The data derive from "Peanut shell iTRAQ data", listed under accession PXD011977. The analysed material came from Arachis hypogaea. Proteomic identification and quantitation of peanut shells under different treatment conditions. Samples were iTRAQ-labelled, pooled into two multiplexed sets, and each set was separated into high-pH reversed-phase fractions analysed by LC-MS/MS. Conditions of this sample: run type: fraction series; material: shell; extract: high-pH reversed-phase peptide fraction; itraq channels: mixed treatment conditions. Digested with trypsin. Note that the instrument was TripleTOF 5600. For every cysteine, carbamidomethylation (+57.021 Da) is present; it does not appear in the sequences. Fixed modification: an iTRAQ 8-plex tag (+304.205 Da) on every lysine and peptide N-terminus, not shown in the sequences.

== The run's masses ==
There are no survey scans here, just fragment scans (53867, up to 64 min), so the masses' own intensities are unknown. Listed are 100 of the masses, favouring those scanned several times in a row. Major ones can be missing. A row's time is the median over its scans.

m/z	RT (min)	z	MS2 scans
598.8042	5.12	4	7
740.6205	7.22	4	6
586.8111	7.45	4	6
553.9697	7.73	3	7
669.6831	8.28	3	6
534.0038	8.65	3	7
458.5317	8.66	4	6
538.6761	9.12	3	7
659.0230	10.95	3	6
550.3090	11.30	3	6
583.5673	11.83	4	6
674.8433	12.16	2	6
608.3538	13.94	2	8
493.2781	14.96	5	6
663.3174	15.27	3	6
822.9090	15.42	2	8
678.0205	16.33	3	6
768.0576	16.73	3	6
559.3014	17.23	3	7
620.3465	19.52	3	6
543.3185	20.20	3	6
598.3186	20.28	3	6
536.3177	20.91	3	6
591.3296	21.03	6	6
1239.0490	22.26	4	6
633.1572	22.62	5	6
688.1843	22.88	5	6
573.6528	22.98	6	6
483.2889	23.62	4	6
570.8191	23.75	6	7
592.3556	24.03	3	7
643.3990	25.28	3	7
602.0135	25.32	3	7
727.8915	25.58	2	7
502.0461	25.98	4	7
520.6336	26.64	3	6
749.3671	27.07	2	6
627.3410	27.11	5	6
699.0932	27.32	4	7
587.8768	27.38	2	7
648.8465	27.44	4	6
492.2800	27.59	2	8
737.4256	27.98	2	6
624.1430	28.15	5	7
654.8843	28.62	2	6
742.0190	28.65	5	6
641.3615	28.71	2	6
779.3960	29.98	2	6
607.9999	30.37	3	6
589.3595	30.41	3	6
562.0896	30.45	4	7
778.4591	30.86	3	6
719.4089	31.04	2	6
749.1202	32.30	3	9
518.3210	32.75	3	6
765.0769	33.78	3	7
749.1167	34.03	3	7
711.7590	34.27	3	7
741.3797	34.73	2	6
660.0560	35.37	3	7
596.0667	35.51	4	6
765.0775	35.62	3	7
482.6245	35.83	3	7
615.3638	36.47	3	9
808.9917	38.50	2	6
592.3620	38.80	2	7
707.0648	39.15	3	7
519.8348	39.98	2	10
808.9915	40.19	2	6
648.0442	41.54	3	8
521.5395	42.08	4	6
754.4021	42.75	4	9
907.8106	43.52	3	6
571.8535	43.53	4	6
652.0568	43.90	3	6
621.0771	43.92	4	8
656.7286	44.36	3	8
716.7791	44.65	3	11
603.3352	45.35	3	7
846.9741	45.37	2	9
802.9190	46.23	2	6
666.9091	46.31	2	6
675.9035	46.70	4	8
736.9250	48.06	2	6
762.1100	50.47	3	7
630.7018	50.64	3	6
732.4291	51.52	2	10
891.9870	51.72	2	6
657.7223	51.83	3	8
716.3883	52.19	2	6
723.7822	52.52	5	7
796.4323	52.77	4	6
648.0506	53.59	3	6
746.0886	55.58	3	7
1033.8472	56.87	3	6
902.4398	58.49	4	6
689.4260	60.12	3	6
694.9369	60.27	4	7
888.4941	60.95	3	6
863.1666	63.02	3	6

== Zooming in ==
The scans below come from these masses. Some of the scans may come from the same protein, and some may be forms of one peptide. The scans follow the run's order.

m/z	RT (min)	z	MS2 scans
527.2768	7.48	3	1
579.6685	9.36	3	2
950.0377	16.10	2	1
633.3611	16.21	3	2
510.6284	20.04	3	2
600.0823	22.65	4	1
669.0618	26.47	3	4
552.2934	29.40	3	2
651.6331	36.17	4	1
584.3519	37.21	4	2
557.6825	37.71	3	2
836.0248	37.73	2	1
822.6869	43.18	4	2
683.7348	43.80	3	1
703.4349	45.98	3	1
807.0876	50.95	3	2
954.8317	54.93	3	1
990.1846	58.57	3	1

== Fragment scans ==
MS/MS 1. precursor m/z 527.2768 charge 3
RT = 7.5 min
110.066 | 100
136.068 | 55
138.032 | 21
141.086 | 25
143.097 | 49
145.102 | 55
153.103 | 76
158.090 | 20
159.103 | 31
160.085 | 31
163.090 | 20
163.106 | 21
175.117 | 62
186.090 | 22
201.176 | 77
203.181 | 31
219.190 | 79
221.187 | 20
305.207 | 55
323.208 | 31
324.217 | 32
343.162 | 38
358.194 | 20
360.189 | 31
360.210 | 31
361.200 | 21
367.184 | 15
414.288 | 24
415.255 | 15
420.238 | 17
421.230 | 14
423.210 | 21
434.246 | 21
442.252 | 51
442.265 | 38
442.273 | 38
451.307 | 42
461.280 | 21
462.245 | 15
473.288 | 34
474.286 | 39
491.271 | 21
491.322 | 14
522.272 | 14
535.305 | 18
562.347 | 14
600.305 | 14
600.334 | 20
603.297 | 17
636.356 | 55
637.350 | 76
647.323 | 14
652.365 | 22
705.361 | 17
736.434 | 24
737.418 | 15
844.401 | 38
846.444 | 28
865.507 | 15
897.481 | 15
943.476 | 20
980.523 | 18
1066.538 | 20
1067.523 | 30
Leading candidate: HASDEVYLGQR with an M+1 precursor - low / HASDEVYLGER - very low
More than one peptide fits the precursor and some of the fragments.
Interpreted peaks (first sequence): 158.090 [y1-17]; 175.117 [y1]; 358.194 [b4^2+]; 442.273 [b1]; 473.288 [y4]; 600.334 [b3]; 636.356 [y5]; 844.401 [b5]; 846.444 [y7-18]; 943.476 [b6]

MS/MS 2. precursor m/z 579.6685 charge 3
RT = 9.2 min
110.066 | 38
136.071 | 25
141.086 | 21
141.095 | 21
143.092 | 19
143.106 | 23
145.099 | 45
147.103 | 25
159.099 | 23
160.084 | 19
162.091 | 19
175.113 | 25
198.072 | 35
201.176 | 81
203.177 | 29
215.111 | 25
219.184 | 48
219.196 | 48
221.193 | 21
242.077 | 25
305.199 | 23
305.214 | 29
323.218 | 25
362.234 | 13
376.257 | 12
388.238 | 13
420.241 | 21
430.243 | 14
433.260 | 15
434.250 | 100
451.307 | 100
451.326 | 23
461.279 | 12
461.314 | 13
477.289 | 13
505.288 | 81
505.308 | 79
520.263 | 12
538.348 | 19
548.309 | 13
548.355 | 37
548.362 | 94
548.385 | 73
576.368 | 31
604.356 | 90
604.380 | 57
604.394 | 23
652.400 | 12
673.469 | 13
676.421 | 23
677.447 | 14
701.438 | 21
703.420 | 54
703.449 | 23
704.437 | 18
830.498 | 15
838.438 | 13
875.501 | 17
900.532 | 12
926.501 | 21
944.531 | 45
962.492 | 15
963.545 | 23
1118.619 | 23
Leading candidate: EAVVN[+0.9840]GSVGAPK - fairly high
Interpreted peaks: 434.250 [b1]; 451.307 [y1]; 477.289 [a2]; 505.288 [b2]; 548.362 [y2]; 576.368 [a3]; 604.356 [b3]; 676.421 [y4]; 703.420 [b4]; 962.492 [b7]

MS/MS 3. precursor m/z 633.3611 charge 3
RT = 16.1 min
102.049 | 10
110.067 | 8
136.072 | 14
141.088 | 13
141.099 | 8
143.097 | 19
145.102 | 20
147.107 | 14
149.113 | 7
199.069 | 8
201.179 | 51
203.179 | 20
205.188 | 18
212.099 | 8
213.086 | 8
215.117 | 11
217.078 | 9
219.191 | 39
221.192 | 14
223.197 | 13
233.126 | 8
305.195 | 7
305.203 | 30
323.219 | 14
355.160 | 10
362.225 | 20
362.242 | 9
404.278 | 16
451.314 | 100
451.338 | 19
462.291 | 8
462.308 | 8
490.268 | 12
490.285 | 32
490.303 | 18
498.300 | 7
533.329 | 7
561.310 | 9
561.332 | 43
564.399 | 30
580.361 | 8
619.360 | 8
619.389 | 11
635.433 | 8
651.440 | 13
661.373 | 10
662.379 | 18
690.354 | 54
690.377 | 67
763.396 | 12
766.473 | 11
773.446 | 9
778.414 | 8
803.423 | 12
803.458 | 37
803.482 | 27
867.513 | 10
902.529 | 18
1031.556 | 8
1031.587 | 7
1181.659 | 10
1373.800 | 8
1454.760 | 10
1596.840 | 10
Leading candidate: GQAELVETDSLK - high
Interpreted peaks: 451.314 [y1]; 462.291 [a2]; 490.268 [y6-17^2+]; 490.285 [b2]; 533.329 [a3]; 561.332 [b3]; 564.399 [y2]; 651.440 [y3]; 662.379 [a4]; 690.377 [b4]; 766.473 [y4]; 803.458 [b5]; 867.513 [y5]; 902.529 [b6]; 1031.556 [b7]

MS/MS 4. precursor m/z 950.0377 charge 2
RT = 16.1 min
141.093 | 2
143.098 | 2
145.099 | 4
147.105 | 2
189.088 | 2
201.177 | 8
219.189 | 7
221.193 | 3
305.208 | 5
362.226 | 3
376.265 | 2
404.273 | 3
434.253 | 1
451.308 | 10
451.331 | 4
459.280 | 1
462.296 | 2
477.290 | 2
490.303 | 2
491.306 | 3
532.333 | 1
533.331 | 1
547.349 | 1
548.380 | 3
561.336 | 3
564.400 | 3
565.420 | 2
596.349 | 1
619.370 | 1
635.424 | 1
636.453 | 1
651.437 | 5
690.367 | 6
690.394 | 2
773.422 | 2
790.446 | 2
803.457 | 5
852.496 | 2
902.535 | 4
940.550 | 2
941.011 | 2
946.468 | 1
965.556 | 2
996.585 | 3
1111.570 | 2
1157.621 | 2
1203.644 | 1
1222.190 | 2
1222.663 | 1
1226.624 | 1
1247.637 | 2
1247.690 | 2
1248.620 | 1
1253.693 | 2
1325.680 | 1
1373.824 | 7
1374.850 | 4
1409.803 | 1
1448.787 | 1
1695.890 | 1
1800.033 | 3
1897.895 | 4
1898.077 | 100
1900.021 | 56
Leading candidate: GQAELVETDSLK with an M+1 precursor - low
Interpreted peaks: 462.296 [a2]; 533.331 [a3]; 561.336 [b3]; 564.400 [y2]; 596.349 [y8-17^2+]; 651.437 [y3]; 690.367 [b4]; 803.457 [b5]; 902.535 [b6]; 940.550 [precursor-18^2+]; 941.011 [precursor-17^2+]; 1247.637 [b9]; 1898.077 [precursor]

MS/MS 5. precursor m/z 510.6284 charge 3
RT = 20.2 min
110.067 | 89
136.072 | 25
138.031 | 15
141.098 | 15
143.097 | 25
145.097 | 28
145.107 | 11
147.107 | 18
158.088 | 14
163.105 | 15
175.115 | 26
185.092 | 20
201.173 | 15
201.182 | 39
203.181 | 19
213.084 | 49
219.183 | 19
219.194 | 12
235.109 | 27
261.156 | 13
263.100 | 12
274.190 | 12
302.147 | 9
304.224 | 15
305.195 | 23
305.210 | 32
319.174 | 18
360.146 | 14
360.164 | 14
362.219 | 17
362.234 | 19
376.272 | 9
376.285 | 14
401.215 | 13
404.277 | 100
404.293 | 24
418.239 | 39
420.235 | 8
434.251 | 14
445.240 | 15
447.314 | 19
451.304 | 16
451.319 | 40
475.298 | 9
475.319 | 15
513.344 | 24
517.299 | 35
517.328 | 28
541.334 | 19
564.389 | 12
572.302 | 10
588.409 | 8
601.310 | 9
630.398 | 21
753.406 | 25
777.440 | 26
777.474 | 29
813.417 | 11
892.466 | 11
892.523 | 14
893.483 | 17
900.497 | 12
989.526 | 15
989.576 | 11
Leading candidate: VHPDFLVVGSR - high
Interpreted peaks: 175.115 [y1]; 302.147 [y3-17]; 305.210 [intact tag]; 319.174 [y3]; 376.285 [a1]; 401.215 [y4-17]; 404.277 [b1]; 418.239 [y4]; 513.344 [a2]; 517.299 [y5]; 541.334 [b2]; 572.302 [internal PDFLV]; 630.398 [y6]; 753.406 [b4]; 777.474 [y7]; 892.466 [y8]; 900.497 [b5]; 989.526 [y9]

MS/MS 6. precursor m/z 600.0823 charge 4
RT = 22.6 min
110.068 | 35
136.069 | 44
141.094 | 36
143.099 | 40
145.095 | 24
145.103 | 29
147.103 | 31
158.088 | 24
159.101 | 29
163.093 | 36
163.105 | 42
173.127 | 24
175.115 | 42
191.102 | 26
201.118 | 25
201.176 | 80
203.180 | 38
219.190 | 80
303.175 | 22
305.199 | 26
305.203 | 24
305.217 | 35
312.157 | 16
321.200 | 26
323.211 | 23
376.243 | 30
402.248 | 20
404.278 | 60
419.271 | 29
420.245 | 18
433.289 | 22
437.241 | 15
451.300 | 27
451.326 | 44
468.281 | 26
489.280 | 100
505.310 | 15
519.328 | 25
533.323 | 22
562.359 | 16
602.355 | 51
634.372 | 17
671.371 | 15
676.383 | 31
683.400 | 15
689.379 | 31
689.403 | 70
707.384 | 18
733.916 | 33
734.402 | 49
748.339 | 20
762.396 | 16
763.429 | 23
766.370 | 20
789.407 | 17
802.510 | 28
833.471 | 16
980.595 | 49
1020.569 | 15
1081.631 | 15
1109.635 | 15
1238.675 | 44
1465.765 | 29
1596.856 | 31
Leading candidate: KQDEELDELSLSVQR - high
Interpreted peaks: 303.175 [y2]; 402.248 [y3]; 433.289 [b2^2+]; 489.280 [y4]; 602.355 [y5]; 671.371 [y6-18]; 676.383 [b6^2+]; 689.403 [y6]; 789.407 [b8-18^2+]; 980.595 [b3]; 1109.635 [b4]; 1238.675 [b5]

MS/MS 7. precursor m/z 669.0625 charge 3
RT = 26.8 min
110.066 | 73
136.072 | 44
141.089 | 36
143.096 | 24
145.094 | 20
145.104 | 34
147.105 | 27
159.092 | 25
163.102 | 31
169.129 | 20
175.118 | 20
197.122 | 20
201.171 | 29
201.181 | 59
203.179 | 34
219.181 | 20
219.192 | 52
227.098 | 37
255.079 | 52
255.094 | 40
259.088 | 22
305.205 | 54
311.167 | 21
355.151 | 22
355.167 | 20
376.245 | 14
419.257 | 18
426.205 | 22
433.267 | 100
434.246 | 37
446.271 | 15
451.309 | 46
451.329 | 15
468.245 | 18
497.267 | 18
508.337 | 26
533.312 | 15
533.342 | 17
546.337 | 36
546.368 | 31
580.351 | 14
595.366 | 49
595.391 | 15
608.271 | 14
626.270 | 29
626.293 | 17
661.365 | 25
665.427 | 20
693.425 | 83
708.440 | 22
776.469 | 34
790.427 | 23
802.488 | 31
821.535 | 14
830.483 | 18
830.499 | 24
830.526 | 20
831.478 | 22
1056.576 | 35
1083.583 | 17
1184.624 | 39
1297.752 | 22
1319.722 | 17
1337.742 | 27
Leading candidate: QLFHPEQLISGK - high
Interpreted peaks: 433.267 [b1]; 451.309 [y1]; 468.245 [internal PEQL]; 508.337 [y2]; 595.366 [y3]; 665.427 [a3]; 693.425 [b3]; 708.440 [y4]; 802.488 [a4]; 821.535 [y5]; 830.483 [b4]; 1056.576 [b6]; 1184.624 [b7]

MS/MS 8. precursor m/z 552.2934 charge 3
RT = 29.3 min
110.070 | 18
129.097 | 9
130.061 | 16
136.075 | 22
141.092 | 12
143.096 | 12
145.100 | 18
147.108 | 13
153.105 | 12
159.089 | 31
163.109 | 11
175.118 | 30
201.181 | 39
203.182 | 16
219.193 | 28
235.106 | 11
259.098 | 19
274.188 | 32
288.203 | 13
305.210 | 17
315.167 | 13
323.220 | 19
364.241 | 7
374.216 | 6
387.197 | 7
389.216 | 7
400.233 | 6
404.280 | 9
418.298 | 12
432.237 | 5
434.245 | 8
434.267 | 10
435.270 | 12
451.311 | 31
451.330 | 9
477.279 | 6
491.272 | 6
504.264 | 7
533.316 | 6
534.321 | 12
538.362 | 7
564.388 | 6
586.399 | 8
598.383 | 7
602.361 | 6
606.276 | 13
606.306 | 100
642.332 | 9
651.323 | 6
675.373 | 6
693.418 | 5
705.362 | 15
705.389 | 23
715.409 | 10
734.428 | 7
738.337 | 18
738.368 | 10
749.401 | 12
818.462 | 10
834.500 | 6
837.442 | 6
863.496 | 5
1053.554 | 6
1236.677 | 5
Leading candidate: EGDVIVSFDDVR - high
Interpreted peaks: 175.118 [y1]; 274.188 [y2]; 305.210 [intact tag]; 389.216 [y3]; 491.272 [b2]; 606.306 [b3]; 705.362 [b4]; 738.337 [y6]; 818.462 [b5]

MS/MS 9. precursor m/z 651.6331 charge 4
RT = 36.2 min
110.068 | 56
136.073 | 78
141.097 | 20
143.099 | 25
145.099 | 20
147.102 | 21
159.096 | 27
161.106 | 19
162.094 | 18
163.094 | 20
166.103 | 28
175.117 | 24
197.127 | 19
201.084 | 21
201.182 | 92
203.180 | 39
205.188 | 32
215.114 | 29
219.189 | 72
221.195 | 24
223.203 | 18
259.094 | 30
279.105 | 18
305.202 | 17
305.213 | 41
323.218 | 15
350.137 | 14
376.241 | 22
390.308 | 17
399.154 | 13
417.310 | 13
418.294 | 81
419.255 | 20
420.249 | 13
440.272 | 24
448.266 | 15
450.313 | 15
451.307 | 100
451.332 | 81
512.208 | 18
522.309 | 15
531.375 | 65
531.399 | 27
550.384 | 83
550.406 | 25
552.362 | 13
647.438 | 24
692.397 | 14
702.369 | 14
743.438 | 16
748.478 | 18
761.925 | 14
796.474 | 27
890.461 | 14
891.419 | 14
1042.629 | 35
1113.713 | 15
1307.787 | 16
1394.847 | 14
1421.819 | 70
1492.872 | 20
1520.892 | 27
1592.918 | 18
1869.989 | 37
Leading candidate: ILPVTVDAHGNVAYDAIVK - high
Interpreted peaks: 136.073 [immonium Y]; 305.213 [intact tag]; 390.308 [a1]; 418.294 [b1]; 531.375 [b2]; 550.384 [y2]; 796.474 [b13^2+]; 1042.629 [b7]; 1307.787 [b10]; 1421.819 [b11]; 1492.872 [a12]; 1520.892 [b12]; 1869.989 [b15]

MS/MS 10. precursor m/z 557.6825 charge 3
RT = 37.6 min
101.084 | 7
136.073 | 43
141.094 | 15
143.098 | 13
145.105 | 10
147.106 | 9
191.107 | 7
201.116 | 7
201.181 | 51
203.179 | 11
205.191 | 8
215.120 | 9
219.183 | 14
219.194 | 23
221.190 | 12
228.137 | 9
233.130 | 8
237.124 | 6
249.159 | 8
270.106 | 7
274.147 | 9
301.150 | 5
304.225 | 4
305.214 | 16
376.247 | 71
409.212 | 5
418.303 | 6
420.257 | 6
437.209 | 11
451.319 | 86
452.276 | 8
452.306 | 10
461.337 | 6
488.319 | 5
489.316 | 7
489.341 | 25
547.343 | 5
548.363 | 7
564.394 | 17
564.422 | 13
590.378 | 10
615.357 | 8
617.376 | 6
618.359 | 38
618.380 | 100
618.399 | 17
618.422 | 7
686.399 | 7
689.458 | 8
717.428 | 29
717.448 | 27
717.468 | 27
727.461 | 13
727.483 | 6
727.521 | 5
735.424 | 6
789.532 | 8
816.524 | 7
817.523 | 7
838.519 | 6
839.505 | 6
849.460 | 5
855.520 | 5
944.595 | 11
Leading candidate: ALEVVQYIK - high
Interpreted peaks: 136.073 [immonium Y]; 228.137 [internal VQ]; 305.214 [intact tag]; 376.247 [b1]; 451.319 [y1]; 461.337 [a2]; 489.341 [b2]; 564.394 [y2]; 590.378 [a3]; 618.380 [b3]; 717.448 [b4]; 727.461 [y3]; 816.524 [b5]; 855.520 [y4]

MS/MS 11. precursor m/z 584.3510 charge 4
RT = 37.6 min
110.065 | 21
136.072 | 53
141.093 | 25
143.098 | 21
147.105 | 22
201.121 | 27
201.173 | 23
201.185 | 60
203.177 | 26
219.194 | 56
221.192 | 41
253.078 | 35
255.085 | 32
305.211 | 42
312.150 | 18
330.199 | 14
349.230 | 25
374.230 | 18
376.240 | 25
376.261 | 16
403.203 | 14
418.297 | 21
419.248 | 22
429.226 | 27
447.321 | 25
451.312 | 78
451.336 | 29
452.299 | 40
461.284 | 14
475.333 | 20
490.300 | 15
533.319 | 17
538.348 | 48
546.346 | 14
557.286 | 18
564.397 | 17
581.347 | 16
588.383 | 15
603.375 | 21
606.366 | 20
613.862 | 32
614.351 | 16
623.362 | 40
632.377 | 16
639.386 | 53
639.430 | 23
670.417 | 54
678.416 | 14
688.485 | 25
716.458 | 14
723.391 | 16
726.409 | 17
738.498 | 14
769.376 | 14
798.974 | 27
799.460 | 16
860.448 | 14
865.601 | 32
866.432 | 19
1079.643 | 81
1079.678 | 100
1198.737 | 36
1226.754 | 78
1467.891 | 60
Leading candidate: KGVADFLQEVTSK - high
Interpreted peaks: 451.312 [y1]; 538.348 [y2]; 613.862 [b6^2+]; 639.386 [y3]; 670.417 [b7^2+]; 798.974 [b9^2+]; 799.460 [y12^2+]; 865.601 [a3]; 1079.678 [b5]; 1226.754 [b6]; 1467.891 [b8]

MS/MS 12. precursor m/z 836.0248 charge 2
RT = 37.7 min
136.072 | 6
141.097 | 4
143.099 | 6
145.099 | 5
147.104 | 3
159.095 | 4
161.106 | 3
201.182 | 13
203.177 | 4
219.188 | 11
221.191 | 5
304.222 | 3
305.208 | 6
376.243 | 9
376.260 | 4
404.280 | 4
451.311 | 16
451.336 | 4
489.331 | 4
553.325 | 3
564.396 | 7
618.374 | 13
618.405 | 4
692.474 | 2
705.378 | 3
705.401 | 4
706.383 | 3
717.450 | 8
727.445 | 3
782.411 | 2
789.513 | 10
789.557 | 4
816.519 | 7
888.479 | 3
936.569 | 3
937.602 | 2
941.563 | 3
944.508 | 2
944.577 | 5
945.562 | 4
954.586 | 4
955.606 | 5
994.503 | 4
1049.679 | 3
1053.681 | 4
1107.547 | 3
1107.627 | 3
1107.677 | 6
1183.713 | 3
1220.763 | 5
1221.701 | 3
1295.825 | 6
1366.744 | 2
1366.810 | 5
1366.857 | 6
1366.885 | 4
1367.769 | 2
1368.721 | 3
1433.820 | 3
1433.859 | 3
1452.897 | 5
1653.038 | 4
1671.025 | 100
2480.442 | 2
Same neutral mass as scan 10, at another charge and at about the same time. Shared peaks include that scan's b1, b2, b3, b4, b5, y1 and y2.
Leading candidate: ALEVVQYIK - high
Interpreted peaks: 376.243 [b1]; 451.311 [y1]; 489.331 [b2]; 564.396 [y2]; 618.374 [b3]; 717.450 [b4]; 816.519 [b5]; 944.577 [b6]; 954.586 [y5]; 1053.681 [y6]; 1107.627 [b7]; 1671.025 [precursor]

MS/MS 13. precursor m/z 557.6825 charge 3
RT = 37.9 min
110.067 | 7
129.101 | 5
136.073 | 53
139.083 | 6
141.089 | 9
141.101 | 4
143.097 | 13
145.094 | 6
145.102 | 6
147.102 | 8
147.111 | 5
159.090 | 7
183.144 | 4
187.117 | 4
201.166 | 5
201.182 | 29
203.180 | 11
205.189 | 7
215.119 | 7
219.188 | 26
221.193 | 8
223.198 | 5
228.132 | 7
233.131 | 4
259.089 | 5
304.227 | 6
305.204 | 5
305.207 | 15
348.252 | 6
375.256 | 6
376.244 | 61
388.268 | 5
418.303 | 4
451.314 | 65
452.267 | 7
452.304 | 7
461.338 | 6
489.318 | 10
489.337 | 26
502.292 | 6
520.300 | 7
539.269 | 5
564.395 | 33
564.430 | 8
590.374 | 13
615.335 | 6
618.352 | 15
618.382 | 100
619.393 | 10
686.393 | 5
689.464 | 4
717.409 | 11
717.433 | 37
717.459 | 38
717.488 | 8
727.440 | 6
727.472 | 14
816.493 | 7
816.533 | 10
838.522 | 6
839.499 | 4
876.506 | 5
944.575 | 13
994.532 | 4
Same precursor as scan 10 and at about the same time. Shared peaks include scan 10's b1, b2, b3, b4, y1, y2 and y3.
Leading candidate: ALEVVQYIK - high
Interpreted peaks: 136.073 [immonium Y]; 228.132 [internal VQ]; 348.252 [a1]; 376.244 [b1]; 451.314 [y1]; 461.338 [a2]; 489.337 [b2]; 564.395 [y2]; 590.374 [a3]; 618.382 [b3]; 717.433 [b4]; 727.472 [y3]; 944.575 [b6]

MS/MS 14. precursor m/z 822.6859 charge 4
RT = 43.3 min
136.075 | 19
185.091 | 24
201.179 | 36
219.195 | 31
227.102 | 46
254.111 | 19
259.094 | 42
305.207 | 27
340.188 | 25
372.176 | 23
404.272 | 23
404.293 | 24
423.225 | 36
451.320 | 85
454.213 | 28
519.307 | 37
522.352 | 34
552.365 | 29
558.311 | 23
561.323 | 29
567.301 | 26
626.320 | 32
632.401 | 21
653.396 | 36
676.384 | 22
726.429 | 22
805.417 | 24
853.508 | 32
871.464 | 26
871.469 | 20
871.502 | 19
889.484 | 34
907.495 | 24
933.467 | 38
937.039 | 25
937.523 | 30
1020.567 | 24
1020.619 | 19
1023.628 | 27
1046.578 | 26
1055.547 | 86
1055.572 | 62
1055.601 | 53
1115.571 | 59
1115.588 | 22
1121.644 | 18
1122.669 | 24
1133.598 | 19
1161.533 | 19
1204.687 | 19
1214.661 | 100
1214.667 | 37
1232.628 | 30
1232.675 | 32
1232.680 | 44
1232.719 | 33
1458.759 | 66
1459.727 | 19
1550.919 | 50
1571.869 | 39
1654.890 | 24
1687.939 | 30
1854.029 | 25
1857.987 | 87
Leading candidate: AYHEQLSVPEITNAVFEPSSMMAK - high
Interpreted peaks: 136.075 [immonium Y]; 340.188 [internal PEI]; 451.320 [y1]; 522.352 [y2]; 567.301 [b7^2+]; 626.320 [internal PEITNA]; 653.396 [y3]; 676.384 [b3]; 805.417 [b4]; 871.469 [y5]; 933.467 [b5]; 1046.578 [b6]; 1055.547 [y7]; 1115.571 [b7-18]; 1133.598 [b7]; 1214.661 [b8-18]; 1232.675 [b8]; 1458.759 [b10]; 1654.890 [b12-18]; 1857.987 [b14]

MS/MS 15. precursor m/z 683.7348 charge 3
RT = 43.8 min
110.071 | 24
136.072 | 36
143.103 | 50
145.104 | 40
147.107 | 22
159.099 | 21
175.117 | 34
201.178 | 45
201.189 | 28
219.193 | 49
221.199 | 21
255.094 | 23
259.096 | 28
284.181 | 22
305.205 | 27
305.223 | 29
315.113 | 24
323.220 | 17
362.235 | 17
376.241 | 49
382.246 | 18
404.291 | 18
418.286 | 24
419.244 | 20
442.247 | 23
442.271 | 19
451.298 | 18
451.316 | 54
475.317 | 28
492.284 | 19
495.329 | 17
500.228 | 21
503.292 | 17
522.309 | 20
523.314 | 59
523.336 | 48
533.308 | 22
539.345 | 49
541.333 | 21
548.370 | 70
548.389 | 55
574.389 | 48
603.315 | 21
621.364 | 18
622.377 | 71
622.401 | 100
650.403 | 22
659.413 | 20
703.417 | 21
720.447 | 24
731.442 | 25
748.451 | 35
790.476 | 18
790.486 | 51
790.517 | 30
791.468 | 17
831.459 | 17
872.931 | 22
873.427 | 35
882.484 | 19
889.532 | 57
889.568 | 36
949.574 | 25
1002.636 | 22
Leading candidate: AFVPAVLLGEAEPK - fairly high
Interpreted peaks: 451.316 [y1]; 495.329 [a2]; 523.314 [b2]; 548.370 [y2]; 621.364 [y9-18^2+]; 622.377 [b3]; 659.413 [y3-18]; 748.451 [y4]; 790.476 [b5]; 889.532 [b6]; 1002.636 [b7]

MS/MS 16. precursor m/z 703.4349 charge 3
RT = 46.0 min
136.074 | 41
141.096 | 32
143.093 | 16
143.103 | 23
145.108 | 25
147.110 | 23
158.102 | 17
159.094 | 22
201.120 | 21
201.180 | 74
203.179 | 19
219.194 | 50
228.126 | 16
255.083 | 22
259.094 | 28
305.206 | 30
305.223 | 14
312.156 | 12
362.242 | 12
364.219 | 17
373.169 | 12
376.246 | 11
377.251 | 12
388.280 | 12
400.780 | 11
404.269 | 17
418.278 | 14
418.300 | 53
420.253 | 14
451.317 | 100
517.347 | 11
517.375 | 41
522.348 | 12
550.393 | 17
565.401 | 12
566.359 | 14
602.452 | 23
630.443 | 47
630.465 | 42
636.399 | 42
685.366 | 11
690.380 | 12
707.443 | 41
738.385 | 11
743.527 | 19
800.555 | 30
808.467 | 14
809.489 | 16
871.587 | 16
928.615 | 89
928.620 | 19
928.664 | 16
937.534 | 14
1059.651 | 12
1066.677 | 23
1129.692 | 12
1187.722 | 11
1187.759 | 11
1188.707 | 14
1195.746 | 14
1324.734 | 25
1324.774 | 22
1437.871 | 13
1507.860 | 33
Leading candidate: IVIIGAGMAGLTAANK - high
Interpreted peaks: 418.300 [b1]; 451.317 [y1]; 517.375 [b2]; 602.452 [a3]; 630.443 [b3]; 636.399 [y3]; 707.443 [y4]; 743.527 [b4]; 800.555 [b5]; 808.467 [y5]; 871.587 [b6]; 928.615 [b7]; 1059.651 [b8]; 1187.722 [b10]

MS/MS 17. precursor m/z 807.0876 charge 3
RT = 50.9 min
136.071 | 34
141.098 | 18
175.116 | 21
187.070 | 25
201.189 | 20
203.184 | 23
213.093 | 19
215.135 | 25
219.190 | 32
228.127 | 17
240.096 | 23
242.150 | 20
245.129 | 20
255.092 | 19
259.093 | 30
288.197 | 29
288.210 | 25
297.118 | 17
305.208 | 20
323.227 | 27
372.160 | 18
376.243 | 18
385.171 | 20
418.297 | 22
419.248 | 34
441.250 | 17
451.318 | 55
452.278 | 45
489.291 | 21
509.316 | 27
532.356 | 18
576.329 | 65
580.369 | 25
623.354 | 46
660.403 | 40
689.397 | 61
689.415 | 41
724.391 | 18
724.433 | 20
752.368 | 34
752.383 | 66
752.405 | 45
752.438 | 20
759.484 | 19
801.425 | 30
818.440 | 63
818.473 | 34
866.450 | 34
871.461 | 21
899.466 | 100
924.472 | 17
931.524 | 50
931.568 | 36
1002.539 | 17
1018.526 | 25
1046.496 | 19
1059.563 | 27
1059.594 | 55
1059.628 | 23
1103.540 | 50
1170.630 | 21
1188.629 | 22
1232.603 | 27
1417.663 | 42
Leading candidate: FGNEFFGEQGALELSNLSR - high
Interpreted peaks: 175.116 [y1]; 242.150 [internal GAL]; 245.129 [y2-17]; 452.278 [b1]; 623.354 [b3]; 689.397 [y6]; 724.391 [a4]; 752.368 [y14-17^2+]; 752.383 [b4]; 801.425 [y7-17]; 818.440 [y7]; 871.461 [a5]; 899.466 [b5]; 931.524 [y8]; 1002.539 [y9]; 1059.594 [y10]; 1103.540 [b7]; 1170.630 [y11-17]; 1232.603 [b8]; 1417.663 [b10]

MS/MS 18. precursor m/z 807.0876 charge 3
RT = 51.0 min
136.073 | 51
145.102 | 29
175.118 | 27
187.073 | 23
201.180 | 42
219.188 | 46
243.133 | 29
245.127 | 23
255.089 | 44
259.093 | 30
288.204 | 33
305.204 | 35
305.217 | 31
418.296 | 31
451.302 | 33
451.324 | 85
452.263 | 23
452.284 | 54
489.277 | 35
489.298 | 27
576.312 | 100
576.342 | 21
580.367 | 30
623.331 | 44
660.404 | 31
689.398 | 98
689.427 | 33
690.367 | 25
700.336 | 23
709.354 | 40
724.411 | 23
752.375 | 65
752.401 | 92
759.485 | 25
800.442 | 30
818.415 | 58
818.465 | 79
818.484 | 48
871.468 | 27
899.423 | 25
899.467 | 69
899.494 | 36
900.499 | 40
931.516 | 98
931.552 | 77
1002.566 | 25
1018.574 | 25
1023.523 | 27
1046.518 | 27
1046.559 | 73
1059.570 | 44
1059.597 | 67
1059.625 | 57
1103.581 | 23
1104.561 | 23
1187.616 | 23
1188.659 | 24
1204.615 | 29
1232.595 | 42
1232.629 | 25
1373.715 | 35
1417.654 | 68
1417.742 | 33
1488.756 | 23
Same precursor as scan 17 and at about the same time. The peaks in common include that scan's b4, b5, b8, b10, y1, y6, y8 and y10.
Leading candidate: FGNEFFGEQGALELSNLSR - high
Interpreted peaks: 175.118 [y1]; 245.127 [y2-17]; 452.284 [b1]; 489.277 [y4]; 576.312 [y5]; 689.398 [y6]; 752.375 [b4]; 800.442 [y7-18]; 899.467 [b5]; 931.516 [y8]; 1002.566 [y9]; 1046.518 [b6]; 1059.570 [y10]; 1187.616 [y11]; 1232.595 [b8]; 1373.715 [y13]; 1417.654 [b10]

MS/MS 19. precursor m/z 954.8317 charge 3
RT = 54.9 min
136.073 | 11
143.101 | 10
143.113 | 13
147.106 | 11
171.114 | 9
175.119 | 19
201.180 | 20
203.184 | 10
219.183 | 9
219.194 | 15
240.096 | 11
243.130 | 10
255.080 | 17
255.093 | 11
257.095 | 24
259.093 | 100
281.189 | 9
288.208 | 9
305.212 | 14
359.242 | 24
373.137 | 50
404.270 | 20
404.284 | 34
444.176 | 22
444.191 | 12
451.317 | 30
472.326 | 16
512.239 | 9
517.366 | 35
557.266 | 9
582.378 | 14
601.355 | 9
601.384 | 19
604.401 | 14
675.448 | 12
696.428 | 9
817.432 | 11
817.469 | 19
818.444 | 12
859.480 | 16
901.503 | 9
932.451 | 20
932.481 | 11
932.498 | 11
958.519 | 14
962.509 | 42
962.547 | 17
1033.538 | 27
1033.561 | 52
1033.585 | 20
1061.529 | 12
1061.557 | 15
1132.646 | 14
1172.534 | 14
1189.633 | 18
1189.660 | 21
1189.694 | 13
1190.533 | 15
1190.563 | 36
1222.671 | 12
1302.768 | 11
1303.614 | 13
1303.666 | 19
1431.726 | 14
Leading candidate: VLSAGDDAVGLEQLEEDTDEIALR - high
Interpreted peaks: 175.119 [y1]; 288.208 [y2]; 305.212 [intact tag]; 359.242 [y3]; 404.284 [b1]; 472.326 [y4]; 517.366 [b2]; 601.355 [y5]; 604.401 [b3]; 817.432 [y7]; 932.481 [y8]; 962.509 [b7]; 1033.538 [b8]; 1061.529 [y9]; 1172.534 [y10-18]; 1189.633 [b10]; 1190.563 [y10]; 1303.614 [y11]; 1431.726 [precursor^2+]

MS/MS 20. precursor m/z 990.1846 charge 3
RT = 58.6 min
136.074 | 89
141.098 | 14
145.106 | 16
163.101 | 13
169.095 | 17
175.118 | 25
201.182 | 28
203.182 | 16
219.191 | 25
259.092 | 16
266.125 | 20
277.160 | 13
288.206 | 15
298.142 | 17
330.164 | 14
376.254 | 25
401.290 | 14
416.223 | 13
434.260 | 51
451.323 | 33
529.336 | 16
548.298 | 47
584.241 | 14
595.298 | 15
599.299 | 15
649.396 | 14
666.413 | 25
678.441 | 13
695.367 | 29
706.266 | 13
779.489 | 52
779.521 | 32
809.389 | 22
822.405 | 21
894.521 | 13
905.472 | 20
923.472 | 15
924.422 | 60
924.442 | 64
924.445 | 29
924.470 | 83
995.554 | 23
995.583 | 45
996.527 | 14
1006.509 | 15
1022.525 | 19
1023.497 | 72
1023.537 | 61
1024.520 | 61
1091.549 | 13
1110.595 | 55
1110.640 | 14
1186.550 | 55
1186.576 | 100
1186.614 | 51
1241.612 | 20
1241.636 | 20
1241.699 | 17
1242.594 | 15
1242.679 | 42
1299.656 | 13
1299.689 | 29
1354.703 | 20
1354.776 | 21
Leading candidate: ENFNDVYIVSELMDTDLHQIIR - high
Interpreted peaks: 136.074 [immonium Y]; 175.118 [y1]; 288.206 [y2]; 330.164 [internal SEL]; 401.290 [y3]; 434.260 [b1]; 529.336 [y4]; 548.298 [b2]; 666.413 [y5]; 695.367 [b3]; 779.489 [y6]; 894.521 [y7]; 924.442 [b5]; 995.554 [y8]; 1023.497 [b6]; 1110.595 [y9]; 1186.576 [b7]; 1241.636 [y10]; 1299.656 [b8]; 1354.703 [y11]

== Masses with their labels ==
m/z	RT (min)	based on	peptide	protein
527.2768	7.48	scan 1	HASDEVYLGQR with an M+1 precursor (only a guess)	Lipoxygenase (A0A6B9V5K7), if the peptide is right
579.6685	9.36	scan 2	EAVVN[+0.9840]GSVGAPK	isoleucine--tRNA ligase (A0A445D7A9)
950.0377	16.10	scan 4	GQAELVETDSLK with an M+1 precursor (uncertain)	HP domain-containing protein (A0A445DHR0), if the peptide is right
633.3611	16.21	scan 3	GQAELVETDSLK	HP domain-containing protein (A0A445DHR0)
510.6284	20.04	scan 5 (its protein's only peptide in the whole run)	VHPDFLVVGSR	UspA domain-containing protein (A0A444YZ56) (rests on one peptide)
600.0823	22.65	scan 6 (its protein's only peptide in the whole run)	KQDEELDELSLSVQR	t-SNARE coiled-coil homology domain-containing protein (A0A444YF61) (rests on one peptide)
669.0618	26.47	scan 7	QLFHPEQLISGK	Tubulin alpha chain (A0A444XB67)
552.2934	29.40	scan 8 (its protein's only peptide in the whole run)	EGDVIVSFDDVR	Protease Do-like PDZ domain-containing protein (A0A445E8X9) (rests on one peptide)
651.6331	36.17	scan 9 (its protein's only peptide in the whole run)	ILPVTVDAHGNVAYDAIVK	SKI-interacting protein SKIP SNW domain-containing protein (A0A444YZQ5) (rests on one peptide)
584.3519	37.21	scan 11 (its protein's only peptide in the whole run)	KGVADFLQEVTSK	ABC transporter domain-containing protein (A0A444YPM1) (rests on one peptide)
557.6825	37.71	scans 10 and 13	ALEVVQYIK	HP domain-containing protein (A0A445DHR0)
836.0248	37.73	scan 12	ALEVVQYIK	HP domain-containing protein (A0A445DHR0)
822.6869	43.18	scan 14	AYHEQLSVPEITNAVFEPSSMMAK	Tubulin alpha chain (A0A444XB67)
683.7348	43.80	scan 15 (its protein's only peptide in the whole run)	AFVPAVLLGEAEPK	MIF4G domain-containing protein (A0A445A0R5) (rests on one peptide)
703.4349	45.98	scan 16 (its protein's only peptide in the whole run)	IVIIGAGMAGLTAANK	Amine oxidase domain-containing protein (A0A445DX77) (rests on one peptide)
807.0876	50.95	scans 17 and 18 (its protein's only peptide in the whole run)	FGNEFFGEQGALELSNLSR	30S ribosomal protein (A0A444YZM9) (rests on one peptide)
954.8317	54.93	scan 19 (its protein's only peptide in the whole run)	VLSAGDDAVGLEQLEEDTDEIALR	DNA 3'-5' helicase (A0A445AX75) (rests on one peptide)
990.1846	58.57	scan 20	ENFNDVYIVSELMDTDLHQIIR	mitogen-activated protein kinase (A0A445ABY8)

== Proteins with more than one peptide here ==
- Scans 3, 10, 12 and 13: 2 peptides of HP domain-containing protein (Ahy_A04g020442, A0A445DHR0). These scans cover residues 189-197 and 259-270 of its 966 residues. Scan 4 may belong here too.
- Scans 7 and 14: 2 peptides of Tubulin alpha chain (Ahy_B10g106512, A0A444XB67). These scans cover residues 85-96 and 281-304 of its 449 residues.